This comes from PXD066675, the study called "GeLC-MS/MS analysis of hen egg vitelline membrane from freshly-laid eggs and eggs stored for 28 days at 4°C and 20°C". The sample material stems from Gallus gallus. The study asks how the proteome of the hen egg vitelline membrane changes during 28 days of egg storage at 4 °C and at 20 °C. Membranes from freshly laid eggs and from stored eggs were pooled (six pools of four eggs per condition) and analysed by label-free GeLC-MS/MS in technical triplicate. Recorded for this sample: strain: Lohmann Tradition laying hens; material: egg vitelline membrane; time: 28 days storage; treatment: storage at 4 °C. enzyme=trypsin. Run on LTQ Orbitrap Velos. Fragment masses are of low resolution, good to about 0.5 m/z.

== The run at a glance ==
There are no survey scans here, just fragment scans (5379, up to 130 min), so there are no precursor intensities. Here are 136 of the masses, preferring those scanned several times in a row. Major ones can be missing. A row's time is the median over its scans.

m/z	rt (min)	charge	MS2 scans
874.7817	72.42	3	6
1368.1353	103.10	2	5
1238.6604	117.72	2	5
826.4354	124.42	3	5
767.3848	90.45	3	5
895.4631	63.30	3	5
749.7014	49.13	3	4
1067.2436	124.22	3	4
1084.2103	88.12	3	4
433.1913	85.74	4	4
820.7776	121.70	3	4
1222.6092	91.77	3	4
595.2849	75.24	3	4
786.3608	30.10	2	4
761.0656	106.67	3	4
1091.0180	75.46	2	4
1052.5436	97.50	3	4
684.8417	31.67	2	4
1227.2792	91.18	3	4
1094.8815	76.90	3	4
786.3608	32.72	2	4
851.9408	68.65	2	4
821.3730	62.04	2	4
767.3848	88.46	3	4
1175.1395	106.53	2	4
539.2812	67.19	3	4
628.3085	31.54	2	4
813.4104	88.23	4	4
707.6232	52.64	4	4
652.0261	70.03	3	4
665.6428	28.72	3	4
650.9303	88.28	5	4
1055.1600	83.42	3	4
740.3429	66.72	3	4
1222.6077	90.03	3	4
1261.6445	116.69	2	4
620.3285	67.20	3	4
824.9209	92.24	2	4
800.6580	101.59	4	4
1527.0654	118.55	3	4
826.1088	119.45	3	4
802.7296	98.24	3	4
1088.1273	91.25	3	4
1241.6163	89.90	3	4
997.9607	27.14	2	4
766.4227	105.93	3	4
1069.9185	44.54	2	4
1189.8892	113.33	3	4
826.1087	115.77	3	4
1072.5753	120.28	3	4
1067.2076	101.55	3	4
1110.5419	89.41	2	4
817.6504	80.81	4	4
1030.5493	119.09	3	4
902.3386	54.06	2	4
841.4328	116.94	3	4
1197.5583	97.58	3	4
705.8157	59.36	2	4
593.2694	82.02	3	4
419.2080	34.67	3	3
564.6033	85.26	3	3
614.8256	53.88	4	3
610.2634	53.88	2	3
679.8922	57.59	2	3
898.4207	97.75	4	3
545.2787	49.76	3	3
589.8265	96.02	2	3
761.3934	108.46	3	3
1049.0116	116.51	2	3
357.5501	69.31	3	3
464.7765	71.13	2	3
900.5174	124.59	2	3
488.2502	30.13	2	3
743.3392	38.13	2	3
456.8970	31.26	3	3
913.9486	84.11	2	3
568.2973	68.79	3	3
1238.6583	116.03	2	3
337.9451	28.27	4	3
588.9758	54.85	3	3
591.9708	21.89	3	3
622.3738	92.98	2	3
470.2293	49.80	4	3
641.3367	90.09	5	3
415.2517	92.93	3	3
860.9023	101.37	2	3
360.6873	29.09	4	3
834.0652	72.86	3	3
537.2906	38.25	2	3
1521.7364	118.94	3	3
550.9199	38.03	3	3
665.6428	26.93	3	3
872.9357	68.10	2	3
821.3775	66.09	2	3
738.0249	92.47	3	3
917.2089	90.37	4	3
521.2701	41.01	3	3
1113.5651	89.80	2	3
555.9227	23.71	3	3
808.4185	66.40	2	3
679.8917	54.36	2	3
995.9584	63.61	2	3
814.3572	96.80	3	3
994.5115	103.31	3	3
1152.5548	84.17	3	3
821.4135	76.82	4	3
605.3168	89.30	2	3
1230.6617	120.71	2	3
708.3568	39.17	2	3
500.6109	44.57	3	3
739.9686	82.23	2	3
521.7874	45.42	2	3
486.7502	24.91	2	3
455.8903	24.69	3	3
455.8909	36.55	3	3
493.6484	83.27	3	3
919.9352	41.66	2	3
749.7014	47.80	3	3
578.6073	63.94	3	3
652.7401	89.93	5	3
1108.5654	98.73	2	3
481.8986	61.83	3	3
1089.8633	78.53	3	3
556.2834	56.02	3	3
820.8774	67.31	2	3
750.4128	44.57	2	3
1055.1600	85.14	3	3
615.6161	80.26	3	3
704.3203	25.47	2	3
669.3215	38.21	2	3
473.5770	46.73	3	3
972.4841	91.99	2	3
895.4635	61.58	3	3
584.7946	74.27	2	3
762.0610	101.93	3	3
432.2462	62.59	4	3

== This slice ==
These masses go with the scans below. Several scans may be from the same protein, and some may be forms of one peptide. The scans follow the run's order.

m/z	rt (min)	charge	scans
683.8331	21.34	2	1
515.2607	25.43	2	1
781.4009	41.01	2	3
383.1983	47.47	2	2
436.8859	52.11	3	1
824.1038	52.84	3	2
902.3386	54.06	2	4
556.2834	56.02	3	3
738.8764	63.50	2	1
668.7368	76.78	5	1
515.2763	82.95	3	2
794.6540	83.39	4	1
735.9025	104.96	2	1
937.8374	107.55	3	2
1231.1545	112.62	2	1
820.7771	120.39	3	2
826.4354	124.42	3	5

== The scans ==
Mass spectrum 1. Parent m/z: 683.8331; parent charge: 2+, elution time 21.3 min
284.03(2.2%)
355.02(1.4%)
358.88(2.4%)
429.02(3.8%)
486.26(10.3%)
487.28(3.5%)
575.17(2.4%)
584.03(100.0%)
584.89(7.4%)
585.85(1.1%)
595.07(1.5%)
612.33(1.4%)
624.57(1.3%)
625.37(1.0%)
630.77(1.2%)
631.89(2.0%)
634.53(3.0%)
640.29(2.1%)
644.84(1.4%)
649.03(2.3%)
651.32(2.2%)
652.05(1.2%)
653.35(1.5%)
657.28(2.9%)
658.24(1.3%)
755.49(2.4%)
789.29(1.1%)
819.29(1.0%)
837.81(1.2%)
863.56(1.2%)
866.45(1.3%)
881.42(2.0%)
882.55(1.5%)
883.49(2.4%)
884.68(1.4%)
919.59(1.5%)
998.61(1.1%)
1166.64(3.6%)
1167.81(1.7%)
Peptide: VTPADQGPDPQNK (confidence 99%)
Protein: Zona pellucida sperm-binding protein 3 (ZP3, P79762)
Annotation:
y11²⁺: 584.03
y4: 486.26
y11: 1166.64
y4 iso1: 487.28
y12²⁺: 634.53
y8: 883.49
y7: 755.49
b7-H2O: 651.32
b9: 881.42
y11 iso1: 1167.81
b6: 612.33
y8 iso1: 884.68

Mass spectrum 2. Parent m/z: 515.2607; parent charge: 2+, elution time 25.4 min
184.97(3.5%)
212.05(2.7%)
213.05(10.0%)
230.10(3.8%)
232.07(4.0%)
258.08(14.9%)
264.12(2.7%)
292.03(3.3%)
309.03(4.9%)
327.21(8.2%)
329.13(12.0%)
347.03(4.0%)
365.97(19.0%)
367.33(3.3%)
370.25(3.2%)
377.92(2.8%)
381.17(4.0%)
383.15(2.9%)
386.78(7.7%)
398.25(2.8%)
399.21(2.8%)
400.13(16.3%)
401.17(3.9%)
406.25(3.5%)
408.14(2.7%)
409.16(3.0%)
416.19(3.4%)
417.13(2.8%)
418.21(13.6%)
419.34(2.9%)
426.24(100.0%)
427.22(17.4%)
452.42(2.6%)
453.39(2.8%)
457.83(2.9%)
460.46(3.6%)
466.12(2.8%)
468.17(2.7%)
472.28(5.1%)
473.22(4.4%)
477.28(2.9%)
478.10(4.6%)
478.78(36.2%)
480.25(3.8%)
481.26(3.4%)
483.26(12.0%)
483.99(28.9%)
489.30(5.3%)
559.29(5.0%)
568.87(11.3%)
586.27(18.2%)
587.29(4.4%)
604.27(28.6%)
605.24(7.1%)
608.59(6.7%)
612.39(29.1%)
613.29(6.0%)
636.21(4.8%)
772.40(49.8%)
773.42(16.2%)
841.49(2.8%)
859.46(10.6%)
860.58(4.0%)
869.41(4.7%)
Peptide: (+57.02)-LSC(+57.02)VSPPGR (confidence 85%)
Protein: Zona pellucida glycoprotein 1 (ZP1, A0A8V0Z7G6)
Annotation:
y4: 426.24
y7: 772.40
y6: 612.39
b5: 604.27
b5-H2O: 586.27
y4 iso1: 427.22
b3-H2O: 400.13
y7 iso1: 773.42
b2: 258.08
b3: 418.21
y3: 329.13
y8: 859.46
b5 iso1: 605.24
y6 iso1: 613.29
a4: 489.30
b5-H2O iso1: 587.29
y8 iso1: 860.58
y2: 232.07
a2: 230.10
b3 iso1: 419.34
y8-H2O: 841.49

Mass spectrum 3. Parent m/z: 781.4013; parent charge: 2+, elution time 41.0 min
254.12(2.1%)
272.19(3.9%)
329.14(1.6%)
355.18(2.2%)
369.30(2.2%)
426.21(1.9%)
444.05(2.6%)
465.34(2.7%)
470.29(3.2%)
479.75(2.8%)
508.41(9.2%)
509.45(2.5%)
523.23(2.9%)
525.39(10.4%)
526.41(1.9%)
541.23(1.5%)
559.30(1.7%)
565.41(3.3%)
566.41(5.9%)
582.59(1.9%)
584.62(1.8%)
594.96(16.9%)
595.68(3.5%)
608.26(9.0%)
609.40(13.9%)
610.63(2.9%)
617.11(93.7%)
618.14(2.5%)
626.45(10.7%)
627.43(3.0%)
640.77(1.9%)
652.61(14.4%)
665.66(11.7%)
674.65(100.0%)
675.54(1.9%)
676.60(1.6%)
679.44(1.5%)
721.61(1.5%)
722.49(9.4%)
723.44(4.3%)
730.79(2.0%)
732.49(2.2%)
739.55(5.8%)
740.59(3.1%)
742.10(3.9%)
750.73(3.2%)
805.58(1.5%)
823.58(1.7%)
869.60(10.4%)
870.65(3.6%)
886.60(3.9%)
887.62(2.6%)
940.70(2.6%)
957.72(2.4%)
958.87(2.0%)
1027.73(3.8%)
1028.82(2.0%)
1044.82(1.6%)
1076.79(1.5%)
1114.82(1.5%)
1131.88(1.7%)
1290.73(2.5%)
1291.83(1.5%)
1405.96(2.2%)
Peptide: VDDTSSAFITPRPR (confidence 99%)
Protein: Zona pellucida sperm-binding protein 3 (ZP3, P79762)
Annotation:
y12²⁺: 674.65
y11²⁺: 617.11
y5-NH3: 609.40
y12-H2O²⁺: 665.66
y5: 626.45
y7-NH3: 869.60
y4: 525.39
y6-NH3: 722.49
y4-NH3: 508.41
y10²⁺: 566.41
y6: 739.55
y6-NH3 iso1: 723.44
y7: 886.60
y2: 272.19
y9-NH3: 1027.73
y7-NH3 iso1: 870.65
y6 iso1: 740.59
y5 iso1: 627.43
y7 iso1: 887.62
y7²⁺: 444.05
y8-NH3: 940.70
y4-NH3 iso1: 509.45
b12: 1290.73
y8: 957.72
y9-NH3 iso1: 1028.82
y4 iso1: 526.41
b12 iso1: 1291.83

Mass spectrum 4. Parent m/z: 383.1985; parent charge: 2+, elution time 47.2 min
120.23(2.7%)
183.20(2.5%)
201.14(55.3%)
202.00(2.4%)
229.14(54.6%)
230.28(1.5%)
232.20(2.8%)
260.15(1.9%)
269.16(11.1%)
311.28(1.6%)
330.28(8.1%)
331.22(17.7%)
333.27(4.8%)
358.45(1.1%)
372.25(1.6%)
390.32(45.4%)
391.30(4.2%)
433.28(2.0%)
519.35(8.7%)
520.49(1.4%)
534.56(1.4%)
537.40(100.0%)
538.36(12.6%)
Peptide: DLFGTGR (confidence 99%)
Protein: Zona pellucida sperm-binding protein 3 (ZP3, P79762)
Annotation:
y5: 537.40
a2: 201.14
b2: 229.14
y4: 390.32
y5 iso1: 538.36
y5²⁺: 269.16
y5-H2O: 519.35
y3: 333.27
y4 iso1: 391.30
y2: 232.20
F immonium: 120.23
b4: 433.28
y5-H2O iso1: 520.49

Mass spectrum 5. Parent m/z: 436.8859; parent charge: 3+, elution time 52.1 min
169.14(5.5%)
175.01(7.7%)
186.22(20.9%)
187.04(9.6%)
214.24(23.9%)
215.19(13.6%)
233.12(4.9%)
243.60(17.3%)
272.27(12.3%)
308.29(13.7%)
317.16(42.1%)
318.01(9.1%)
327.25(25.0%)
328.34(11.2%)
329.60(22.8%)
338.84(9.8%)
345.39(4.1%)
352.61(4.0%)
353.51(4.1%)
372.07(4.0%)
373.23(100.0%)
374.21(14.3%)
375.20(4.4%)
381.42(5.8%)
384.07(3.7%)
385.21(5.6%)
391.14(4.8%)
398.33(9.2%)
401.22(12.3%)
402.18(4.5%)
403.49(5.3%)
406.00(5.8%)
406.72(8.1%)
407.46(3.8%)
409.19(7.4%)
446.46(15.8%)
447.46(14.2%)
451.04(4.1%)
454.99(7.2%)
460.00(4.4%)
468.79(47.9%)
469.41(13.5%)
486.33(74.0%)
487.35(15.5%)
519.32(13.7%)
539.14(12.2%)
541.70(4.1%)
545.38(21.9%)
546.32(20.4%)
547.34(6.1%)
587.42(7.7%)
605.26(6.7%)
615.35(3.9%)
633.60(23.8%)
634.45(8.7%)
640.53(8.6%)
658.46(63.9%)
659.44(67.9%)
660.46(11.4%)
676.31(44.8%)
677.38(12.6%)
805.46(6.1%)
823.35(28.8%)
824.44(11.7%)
Against scan 3, this peptide measures about 253.15 Da lighter. Recurring here: scan 3's y2. Moved by the same mass, divided by the ion's charge: scan 3's y5 to 373.23 (y3 here), y6 to 486.33 (y4 here), y7²⁺ to 317.16 (y5²⁺ here).
Peptide: VDDTSSAFITPR (confidence 99%)
Protein: Zona pellucida sperm-binding protein 3 (ZP3, P79762)
Annotation:
y3: 373.23
y4: 486.33
b9²⁺: 468.79
b7: 676.31
y5²⁺: 317.16
b8: 823.35
y4 iso1: 487.35
y3 iso1: 374.21
b10²⁺: 519.32
b7 iso1: 677.38
y2: 272.27
b8 iso1: 824.44
b7²⁺: 338.84
b6: 605.26
y5-H2O: 615.35

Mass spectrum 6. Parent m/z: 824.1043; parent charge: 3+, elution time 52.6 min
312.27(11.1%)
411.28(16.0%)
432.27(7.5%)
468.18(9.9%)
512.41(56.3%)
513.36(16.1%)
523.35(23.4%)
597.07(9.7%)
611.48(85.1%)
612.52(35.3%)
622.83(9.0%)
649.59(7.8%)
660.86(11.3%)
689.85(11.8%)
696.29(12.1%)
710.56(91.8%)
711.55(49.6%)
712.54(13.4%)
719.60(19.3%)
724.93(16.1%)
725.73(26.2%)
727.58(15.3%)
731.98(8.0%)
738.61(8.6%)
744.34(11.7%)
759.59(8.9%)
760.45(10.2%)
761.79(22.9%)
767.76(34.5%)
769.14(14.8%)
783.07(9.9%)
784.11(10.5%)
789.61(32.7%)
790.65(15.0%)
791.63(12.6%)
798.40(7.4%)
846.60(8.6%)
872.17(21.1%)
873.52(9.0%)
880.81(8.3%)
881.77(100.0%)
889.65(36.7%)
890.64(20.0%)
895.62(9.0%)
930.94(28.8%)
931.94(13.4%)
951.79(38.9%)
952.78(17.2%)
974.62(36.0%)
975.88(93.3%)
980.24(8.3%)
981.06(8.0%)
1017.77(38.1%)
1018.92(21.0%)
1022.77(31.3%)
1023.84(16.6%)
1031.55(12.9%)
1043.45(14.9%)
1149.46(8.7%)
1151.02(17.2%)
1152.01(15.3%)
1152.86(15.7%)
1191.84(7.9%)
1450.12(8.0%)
Peptide: AVAGSHPVAVQC(+71.04)QEAQLVVTVHR (confidence 75%)
Protein: Zona pellucida sperm-binding protein 3 (ZP3, P79762), if the peptide is right
Annotation:
y6: 710.56
y5: 611.48
y4: 512.41
y6 iso1: 711.55
y8: 951.79
b11: 1017.77
b10: 889.65
y17²⁺: 974.62
y5 iso1: 612.52
y21³⁺: 767.76
y9: 1022.77
b18²⁺: 930.94
b6: 523.35
b17-H2O²⁺: 872.17
b11 iso1: 1018.92
b10 iso1: 890.64
b8: 719.60
y8 iso1: 952.78
y21²⁺: 1151.02
y9 iso1: 1023.84
y4 iso1: 513.36
b14²⁺ or y19³⁺: 724.93
y3: 411.28
y12²⁺: 727.58
y18²⁺: 1043.45
y2: 312.27
b19²⁺: 980.24

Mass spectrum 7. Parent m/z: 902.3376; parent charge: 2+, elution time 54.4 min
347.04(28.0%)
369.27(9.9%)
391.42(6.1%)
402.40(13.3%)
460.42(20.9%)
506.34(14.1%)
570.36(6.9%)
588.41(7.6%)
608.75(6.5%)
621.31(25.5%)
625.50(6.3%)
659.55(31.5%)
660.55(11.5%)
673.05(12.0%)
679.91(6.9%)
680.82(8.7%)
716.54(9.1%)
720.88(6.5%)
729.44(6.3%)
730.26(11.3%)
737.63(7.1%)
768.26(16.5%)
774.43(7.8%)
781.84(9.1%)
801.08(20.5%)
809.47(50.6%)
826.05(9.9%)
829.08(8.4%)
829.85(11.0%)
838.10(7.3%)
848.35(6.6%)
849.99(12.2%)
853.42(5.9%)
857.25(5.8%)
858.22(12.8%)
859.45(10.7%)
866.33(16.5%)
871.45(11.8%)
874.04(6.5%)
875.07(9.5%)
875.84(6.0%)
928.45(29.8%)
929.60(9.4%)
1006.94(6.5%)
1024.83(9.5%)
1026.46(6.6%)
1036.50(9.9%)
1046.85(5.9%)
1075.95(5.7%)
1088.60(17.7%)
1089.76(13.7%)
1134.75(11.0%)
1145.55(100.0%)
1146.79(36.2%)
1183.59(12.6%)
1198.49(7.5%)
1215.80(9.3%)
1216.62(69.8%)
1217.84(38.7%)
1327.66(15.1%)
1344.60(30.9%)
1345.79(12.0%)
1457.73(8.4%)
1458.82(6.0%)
Peptide: DAC(+57.02)LQAGC(+57.02)C(+57.02)FDDTDR (confidence 99%)
Protein: Zona pellucida glycoprotein 1 (ZP1, A0A8V0Z7G6)
Annotation:
y9: 1145.55
y10: 1216.62
y13²⁺: 809.47
b6: 659.55
y11: 1344.60
y7: 928.45
b3: 347.04
y5: 621.31
b4: 460.42
y8: 1088.60
y6: 768.26
y11-NH3: 1327.66
y4: 506.34
y8 iso1: 1089.76
b10: 1183.59
y11²⁺: 673.05
y11 iso1: 1345.79
b6 iso1: 660.55
b9: 1036.50
y7 iso1: 929.60
b7: 716.54
y12: 1457.73
b5: 588.41
y10-H2O: 1198.49
b5-H2O: 570.36
y10²⁺: 608.75
y12²⁺: 729.44
y3: 391.42
y12 iso1: 1458.82

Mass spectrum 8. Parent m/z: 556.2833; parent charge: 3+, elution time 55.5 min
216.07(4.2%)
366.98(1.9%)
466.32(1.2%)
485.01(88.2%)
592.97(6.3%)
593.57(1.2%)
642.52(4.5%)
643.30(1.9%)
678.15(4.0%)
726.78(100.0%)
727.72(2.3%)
Peptide: TNPAVIPIEC(+57.02)HYPR (confidence 90%)
Protein: Zona pellucida sperm-binding protein 3 (ZP3, P79762)
Annotation:
y12²⁺: 726.78
y12³⁺: 485.01
y9²⁺: 592.97
y10²⁺: 642.52
b2: 216.07
y11²⁺: 678.15

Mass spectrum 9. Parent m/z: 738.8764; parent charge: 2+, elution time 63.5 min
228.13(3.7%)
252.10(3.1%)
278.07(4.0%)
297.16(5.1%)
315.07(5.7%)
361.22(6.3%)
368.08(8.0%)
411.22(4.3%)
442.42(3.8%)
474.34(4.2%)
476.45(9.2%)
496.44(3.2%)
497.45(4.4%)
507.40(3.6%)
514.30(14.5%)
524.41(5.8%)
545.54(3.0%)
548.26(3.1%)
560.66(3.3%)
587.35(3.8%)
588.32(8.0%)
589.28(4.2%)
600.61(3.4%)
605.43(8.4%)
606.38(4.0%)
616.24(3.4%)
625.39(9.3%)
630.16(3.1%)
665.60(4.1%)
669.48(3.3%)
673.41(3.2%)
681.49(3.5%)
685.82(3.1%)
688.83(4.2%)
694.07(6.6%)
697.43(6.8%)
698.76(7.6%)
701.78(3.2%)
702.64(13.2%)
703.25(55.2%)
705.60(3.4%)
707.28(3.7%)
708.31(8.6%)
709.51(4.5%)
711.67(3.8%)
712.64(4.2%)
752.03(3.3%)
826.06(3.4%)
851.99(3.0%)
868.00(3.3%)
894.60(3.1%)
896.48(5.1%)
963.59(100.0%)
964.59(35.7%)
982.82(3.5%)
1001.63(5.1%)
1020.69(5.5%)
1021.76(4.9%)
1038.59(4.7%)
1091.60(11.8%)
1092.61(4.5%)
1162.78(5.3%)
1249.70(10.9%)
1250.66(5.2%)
Peptide: (+57.02)-GLSAQPYNLDSVR (confidence 85%)
Protein: Zona pellucida glycoprotein 1 (ZP1, A0A8V0Z7G6)
Annotation:
y8: 963.59
y6: 703.25
y8 iso1: 964.59
b5: 514.30
y9: 1091.60
y11: 1249.70
y11²⁺: 625.39
y4: 476.45
b4-H2O: 368.08
y3: 361.22
y10: 1162.78
y11 iso1: 1250.66
b3-H2O: 297.16
b9: 1001.63
y9 iso1: 1092.61
b2: 228.13
b5-H2O: 496.44

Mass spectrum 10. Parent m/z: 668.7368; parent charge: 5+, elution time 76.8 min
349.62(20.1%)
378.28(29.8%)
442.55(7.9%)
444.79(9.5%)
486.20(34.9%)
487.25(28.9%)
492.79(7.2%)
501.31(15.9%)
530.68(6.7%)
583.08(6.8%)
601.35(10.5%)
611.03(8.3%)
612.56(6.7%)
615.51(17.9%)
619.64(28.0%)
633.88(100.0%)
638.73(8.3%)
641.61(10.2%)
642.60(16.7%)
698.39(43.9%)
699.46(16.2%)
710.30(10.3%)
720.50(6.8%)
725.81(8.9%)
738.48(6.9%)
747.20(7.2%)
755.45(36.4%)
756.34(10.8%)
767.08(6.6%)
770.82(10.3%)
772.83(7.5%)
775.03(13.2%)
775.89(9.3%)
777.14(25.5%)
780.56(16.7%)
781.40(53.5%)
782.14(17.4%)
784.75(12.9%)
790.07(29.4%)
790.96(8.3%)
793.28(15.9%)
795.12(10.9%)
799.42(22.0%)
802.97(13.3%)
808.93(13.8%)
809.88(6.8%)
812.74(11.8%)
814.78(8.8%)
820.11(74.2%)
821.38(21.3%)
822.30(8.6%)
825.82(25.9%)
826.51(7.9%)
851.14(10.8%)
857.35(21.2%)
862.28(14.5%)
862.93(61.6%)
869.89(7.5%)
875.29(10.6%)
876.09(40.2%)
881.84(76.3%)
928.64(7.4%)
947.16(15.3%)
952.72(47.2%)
Peptide: not identified

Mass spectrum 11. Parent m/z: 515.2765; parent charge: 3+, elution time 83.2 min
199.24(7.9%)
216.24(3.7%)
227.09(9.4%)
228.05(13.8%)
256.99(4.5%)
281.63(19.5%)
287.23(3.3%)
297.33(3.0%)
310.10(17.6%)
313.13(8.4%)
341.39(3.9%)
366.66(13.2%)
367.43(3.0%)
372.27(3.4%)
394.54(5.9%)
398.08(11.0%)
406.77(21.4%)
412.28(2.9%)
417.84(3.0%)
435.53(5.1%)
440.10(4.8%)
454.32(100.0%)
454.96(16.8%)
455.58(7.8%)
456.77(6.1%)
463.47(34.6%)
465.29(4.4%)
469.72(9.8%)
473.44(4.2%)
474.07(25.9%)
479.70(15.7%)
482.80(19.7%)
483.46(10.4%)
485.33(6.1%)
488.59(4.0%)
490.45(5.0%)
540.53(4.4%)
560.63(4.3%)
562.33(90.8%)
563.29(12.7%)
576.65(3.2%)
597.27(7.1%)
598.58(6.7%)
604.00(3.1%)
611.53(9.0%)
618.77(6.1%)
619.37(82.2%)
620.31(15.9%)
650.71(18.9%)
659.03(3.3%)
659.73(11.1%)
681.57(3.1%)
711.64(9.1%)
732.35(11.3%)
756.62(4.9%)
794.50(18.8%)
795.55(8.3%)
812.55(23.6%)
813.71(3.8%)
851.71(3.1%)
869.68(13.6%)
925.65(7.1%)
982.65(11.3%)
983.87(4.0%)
Peptide: LINAADLTLGP(+15.99)AAC(+57.02)K (confidence 60%)
Protein: Zona pellucida sperm-binding protein 3 (ZP3, P79762), if the peptide is right
Annotation:
b9-H2O²⁺: 454.32
y5: 562.33
y6: 619.37
b9²⁺: 463.47
y9²⁺: 474.07
b8: 812.55
b8²⁺: 406.77
y5²⁺: 281.63
b8-H2O: 794.50
y6 iso1: 620.31
y7²⁺: 366.66
y5 iso1: 563.29
y7: 732.35
b10: 982.65
y13²⁺: 659.73
b5: 483.46
b8-H2O iso1: 795.55
a2: 199.24
b9: 925.65
b3: 341.39
b8 iso1: 813.71
b4: 412.28

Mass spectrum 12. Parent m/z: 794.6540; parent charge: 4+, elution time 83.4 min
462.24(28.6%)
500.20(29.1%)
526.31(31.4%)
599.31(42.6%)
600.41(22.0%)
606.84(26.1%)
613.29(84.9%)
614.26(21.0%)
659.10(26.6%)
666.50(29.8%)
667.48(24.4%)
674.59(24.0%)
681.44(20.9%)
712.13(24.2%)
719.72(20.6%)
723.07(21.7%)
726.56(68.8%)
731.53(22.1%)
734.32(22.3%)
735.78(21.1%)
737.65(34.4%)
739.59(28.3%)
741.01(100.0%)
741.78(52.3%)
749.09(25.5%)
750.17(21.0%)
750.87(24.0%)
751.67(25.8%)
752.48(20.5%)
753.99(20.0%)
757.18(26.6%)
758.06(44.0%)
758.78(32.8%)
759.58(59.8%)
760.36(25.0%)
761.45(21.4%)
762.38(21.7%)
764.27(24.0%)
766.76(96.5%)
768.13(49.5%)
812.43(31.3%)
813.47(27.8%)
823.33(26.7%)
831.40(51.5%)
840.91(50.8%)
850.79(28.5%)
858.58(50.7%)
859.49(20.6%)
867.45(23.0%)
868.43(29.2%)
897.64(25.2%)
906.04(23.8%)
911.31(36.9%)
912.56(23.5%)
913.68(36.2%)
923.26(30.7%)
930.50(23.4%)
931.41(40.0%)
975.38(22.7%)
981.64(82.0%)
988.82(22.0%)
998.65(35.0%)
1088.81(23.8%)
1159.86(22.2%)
Peptide: VVRFDKLPGFGDSIEAQC(+57.02)GTSVNVHSSLR (confidence 90%)
Protein: Ovalbumin (SERPINB14, P01012)
Annotation:
y21³⁺: 741.01
b14²⁺: 766.76
b15²⁺: 831.40
b7: 858.58
y5: 599.31
y8: 911.31
y9: 998.65
y14²⁺: 758.78
y7: 812.43
y17²⁺: 923.26
b12²⁺: 666.50
y4: 462.24
b17²⁺: 930.50
y22²⁺ or b10: 1159.86
y5 iso1: 600.41
y13²⁺: 723.07
b7 iso1: 859.49

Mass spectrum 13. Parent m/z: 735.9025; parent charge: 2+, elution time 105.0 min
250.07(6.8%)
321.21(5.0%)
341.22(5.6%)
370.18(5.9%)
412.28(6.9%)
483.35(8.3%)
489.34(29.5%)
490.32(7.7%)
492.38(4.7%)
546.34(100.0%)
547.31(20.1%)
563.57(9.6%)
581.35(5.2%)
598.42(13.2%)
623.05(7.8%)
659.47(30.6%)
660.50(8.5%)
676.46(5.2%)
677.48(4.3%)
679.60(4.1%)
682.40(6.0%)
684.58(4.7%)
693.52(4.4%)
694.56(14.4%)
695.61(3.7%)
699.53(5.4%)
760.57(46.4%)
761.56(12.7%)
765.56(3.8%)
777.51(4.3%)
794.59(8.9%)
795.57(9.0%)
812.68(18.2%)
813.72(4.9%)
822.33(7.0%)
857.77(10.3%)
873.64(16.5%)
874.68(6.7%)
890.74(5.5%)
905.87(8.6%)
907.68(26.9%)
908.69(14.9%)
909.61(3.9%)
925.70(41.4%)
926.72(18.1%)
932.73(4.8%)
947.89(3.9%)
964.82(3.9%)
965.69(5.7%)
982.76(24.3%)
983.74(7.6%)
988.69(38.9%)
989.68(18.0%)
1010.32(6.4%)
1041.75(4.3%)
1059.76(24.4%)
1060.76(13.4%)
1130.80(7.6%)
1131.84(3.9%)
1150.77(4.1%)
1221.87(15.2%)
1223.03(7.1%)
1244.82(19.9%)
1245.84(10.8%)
Peptide: LINAADLTLGPAACK (confidence 99%)
Protein: Zona pellucida sperm-binding protein 3 (ZP3, P79762)
Annotation:
y6: 546.34
y8: 760.57
b9: 925.70
y10: 988.69
y7: 659.47
y5: 489.34
b9-H2O: 907.68
y11: 1059.76
b10: 982.76
y6 iso1: 547.31
y13: 1244.82
b8: 812.68
b9 iso1: 926.72
y10 iso1: 989.68
y9: 873.64
b13: 1221.87
b7-NH3: 694.56
y11 iso1: 1060.76
b6: 598.42
y8 iso1: 761.56
y13 iso1: 1245.84
b8-NH3: 795.57
b8-H2O: 794.59
y7 iso1: 660.50
b5: 483.35
y13²⁺: 623.05
y5 iso1: 490.32
y12: 1130.80
b10 iso1: 983.74
b13 iso1: 1223.03
b4: 412.28
y9 iso1: 874.68
b10-NH3: 965.69
b6-NH3: 581.35
y3: 321.21
b8 iso1: 813.72
b7-H2O: 693.52
y11-H2O: 1041.75
y14²⁺: 679.60
b12: 1150.77
y12 iso1: 1131.84
b10-H2O: 964.82
b7-NH3 iso1: 695.61

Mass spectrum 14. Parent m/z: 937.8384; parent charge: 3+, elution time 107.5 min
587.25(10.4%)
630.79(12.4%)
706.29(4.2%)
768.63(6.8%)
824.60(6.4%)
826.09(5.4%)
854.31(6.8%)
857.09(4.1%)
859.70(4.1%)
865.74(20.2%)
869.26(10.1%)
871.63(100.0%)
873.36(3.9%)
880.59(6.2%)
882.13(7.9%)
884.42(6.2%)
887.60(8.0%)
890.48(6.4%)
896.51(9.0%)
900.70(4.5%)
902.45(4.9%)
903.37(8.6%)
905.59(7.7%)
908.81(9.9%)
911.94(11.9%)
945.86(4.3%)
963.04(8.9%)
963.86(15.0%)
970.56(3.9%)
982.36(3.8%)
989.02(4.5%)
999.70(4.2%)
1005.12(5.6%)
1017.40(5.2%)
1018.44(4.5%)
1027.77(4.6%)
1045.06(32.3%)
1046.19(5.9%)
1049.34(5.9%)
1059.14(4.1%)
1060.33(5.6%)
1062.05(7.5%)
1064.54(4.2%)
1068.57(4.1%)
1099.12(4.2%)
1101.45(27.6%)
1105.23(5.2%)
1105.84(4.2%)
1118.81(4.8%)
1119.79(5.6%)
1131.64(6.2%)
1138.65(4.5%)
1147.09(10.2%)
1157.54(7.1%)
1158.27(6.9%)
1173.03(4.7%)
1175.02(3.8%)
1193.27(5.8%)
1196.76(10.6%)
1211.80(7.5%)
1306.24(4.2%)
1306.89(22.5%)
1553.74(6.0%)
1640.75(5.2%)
Peptide: VTPEALIYSTSLNYSPVHAGNPVIIR (confidence 90%)
Protein: a variant or close relative of Zona pellucida sperm-binding protein 3 (ZP3, P79762)
Annotation:
y24³⁺: 871.63
y20²⁺: 1101.45
y12²⁺: 630.79
y11²⁺: 587.25
y16²⁺ or b16²⁺: 869.26
y18²⁺: 963.04
b8: 887.60
y21²⁺: 1157.54
y22²⁺: 1193.27
y24²⁺: 1306.24

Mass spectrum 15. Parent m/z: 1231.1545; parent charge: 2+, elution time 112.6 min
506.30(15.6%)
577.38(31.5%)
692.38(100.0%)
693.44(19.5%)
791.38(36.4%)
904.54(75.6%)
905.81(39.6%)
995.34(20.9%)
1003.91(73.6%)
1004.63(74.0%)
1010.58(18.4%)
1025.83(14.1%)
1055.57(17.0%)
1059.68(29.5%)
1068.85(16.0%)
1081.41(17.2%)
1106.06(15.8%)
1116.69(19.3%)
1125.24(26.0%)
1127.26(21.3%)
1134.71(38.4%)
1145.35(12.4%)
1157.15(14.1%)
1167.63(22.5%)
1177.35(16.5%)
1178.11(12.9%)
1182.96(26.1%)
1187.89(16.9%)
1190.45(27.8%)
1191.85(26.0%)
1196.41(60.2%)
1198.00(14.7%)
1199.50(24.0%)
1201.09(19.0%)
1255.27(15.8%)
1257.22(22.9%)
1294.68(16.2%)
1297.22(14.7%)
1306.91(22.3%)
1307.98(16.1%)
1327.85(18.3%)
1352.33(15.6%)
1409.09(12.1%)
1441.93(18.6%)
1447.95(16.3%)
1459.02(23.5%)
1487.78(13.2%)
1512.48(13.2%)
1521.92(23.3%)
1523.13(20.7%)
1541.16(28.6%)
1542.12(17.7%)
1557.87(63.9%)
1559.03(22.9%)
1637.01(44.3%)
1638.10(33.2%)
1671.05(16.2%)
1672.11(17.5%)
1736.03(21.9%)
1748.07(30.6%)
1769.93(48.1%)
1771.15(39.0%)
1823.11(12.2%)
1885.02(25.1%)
Peptide: NVLQPSSVDSQTAMVLVN(+0.98)AIVFK (confidence 98%)
Protein: Ovalbumin (SERPINB14, P01012)
Annotation:
y6: 692.38
y8: 904.54
y9 or y19²⁺: 1003.91
b15: 1557.87
b17: 1769.93
y15: 1637.01
y10: 1134.71
y7: 791.38
y15 iso1: 1638.10
y5: 577.38
b18: 1885.02
y14: 1521.92
b15 iso1: 1559.03
y12: 1306.91
y16: 1736.03
y6 iso1: 693.44
y10-H2O: 1116.69
b10-NH3: 1010.58
b13: 1327.85
b16 iso1: 1672.11
b16: 1671.05
y12 iso1: 1307.98
y4: 506.30
y17: 1823.11

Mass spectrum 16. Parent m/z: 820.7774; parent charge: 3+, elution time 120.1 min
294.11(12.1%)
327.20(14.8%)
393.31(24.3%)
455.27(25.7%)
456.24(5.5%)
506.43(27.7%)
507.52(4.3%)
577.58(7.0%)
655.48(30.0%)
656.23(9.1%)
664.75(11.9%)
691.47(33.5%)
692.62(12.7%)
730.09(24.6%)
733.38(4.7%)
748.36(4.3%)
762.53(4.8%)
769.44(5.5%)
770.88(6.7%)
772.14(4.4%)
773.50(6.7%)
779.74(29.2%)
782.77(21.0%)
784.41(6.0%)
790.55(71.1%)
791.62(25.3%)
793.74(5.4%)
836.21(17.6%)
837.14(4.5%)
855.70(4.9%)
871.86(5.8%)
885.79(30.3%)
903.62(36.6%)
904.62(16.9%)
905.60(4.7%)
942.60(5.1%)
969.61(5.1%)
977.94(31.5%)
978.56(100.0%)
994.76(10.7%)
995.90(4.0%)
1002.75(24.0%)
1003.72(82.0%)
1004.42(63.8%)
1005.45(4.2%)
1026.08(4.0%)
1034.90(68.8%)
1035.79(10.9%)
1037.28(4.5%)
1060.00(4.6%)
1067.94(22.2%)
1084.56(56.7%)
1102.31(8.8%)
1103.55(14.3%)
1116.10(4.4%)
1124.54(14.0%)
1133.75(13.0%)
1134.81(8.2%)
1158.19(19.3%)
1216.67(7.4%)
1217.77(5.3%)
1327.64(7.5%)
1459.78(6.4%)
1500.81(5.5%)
Peptide: NVLQPSSVDSQTAMVLVNAIVFK (confidence 99%)
Protein: Ovalbumin (SERPINB14, P01012)
Annotation:
y19²⁺: 1003.72
y7: 790.55
b20²⁺: 1034.90
b21²⁺: 1084.56
y8: 903.62
y6: 691.47
b19²⁺: 977.94
b17²⁺: 885.79
b13-H2O²⁺: 655.48
b15²⁺: 779.74
y4: 506.43
b4: 455.27
y7 iso1: 791.62
b14²⁺: 730.09
y3: 393.31
y9: 1002.75
y20²⁺: 1067.94
b16²⁺: 836.21
y8 iso1: 904.62
b3: 327.20
y21²⁺: 1124.54
y10: 1133.75
y6 iso1: 692.62
y2: 294.11
b13²⁺: 664.75
y19-H2O²⁺: 994.76
y10 iso1: 1134.81
b13: 1327.64
y7-NH3: 773.50
b4 iso1: 456.24
b18²⁺: 942.60
y4 iso1: 507.52

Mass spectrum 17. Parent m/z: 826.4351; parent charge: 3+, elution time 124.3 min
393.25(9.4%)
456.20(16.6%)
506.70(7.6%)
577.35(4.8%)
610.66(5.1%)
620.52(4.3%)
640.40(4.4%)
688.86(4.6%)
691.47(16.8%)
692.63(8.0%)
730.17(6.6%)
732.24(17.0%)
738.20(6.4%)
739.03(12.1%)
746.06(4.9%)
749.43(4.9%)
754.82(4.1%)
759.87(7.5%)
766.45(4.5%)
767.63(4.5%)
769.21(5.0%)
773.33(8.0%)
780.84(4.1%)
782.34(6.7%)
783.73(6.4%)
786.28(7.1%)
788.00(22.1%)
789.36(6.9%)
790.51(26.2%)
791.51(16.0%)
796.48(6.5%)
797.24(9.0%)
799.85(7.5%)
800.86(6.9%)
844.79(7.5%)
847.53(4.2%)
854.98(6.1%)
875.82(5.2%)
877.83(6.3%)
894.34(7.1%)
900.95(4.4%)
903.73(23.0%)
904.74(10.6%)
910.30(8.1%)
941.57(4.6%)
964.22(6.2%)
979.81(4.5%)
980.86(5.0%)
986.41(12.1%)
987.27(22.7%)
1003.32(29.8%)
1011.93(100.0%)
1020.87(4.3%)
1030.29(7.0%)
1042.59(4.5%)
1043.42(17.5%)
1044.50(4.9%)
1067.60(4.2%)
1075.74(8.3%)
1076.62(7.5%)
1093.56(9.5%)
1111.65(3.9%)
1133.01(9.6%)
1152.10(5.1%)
Peptide: DVLQPSSVDSQTAM(+15.99)VLVNAIVFK (confidence 99%)
Protein: Ovalbumin (SERPINB14, P01012) (or a close relative)
Annotation:
y19²⁺: 1011.93
y7: 790.51
y8: 903.73
b15²⁺: 788.00
b20²⁺: 1043.42
y6: 691.47
b4: 456.20
y7 iso1: 791.51
b19²⁺: 986.41
y8 iso1: 904.74
y3: 393.25
y20²⁺: 1075.74
y6 iso1: 692.63
y14²⁺: 769.21
y5: 577.35
b9: 941.57
b6: 640.40

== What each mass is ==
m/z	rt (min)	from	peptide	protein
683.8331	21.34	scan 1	VTPADQGPDPQNK	ZP3
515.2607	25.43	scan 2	(+57.02)-LSC(+57.02)VSPPGR	ZP1
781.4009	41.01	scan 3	VDDTSSAFITPRPR	ZP3
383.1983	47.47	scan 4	DLFGTGR	ZP3
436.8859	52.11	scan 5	VDDTSSAFITPR	ZP3
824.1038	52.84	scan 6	AVAGSHPVAVQC(+71.04)QEAQLVVTVHR (uncertain)	ZP3, if the peptide is right
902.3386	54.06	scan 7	DAC(+57.02)LQAGC(+57.02)C(+57.02)FDDTDR	ZP1
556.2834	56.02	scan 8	TNPAVIPIEC(+57.02)HYPR	ZP3
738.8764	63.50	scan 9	(+57.02)-GLSAQPYNLDSVR	ZP1
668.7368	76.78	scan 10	not assigned	-
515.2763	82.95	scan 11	LINAADLTLGP(+15.99)AAC(+57.02)K (uncertain)	ZP3, if the peptide is right
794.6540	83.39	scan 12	VVRFDKLPGFGDSIEAQC(+57.02)GTSVNVHSSLR	SERPINB14
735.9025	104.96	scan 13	LINAADLTLGPAACK	ZP3
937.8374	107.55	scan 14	VTPEALIYSTSLNYSPVHAGNPVIIR	a variant or close relative of ZP3
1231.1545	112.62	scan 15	NVLQPSSVDSQTAMVLVN(+0.98)AIVFK	SERPINB14
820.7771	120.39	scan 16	NVLQPSSVDSQTAMVLVNAIVFK	SERPINB14
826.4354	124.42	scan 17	DVLQPSSVDSQTAM(+15.99)VLVNAIVFK	SERPINB14 (or a close relative)

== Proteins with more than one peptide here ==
- Scans 1, 3, 4, 5, 8, 13 and 14: 7 peptides of Zona pellucida sperm-binding protein 3 (ZP3, P79762) or of its close relatives. Scans 6 and 11 may belong here too.
- Scans 2, 7 and 9: 3 peptides of Zona pellucida glycoprotein 1 (ZP1, A0A8V0Z7G6). These scans cover residues 655-678 and 705-717 of its 1100 residues.
- Scans 12, 15, 16 and 17: 3 peptides of Ovalbumin (SERPINB14, P01012). These scans cover residues 57-85 and 160-182 of its 386 residues. 1 of the peptides could also come from a close relative.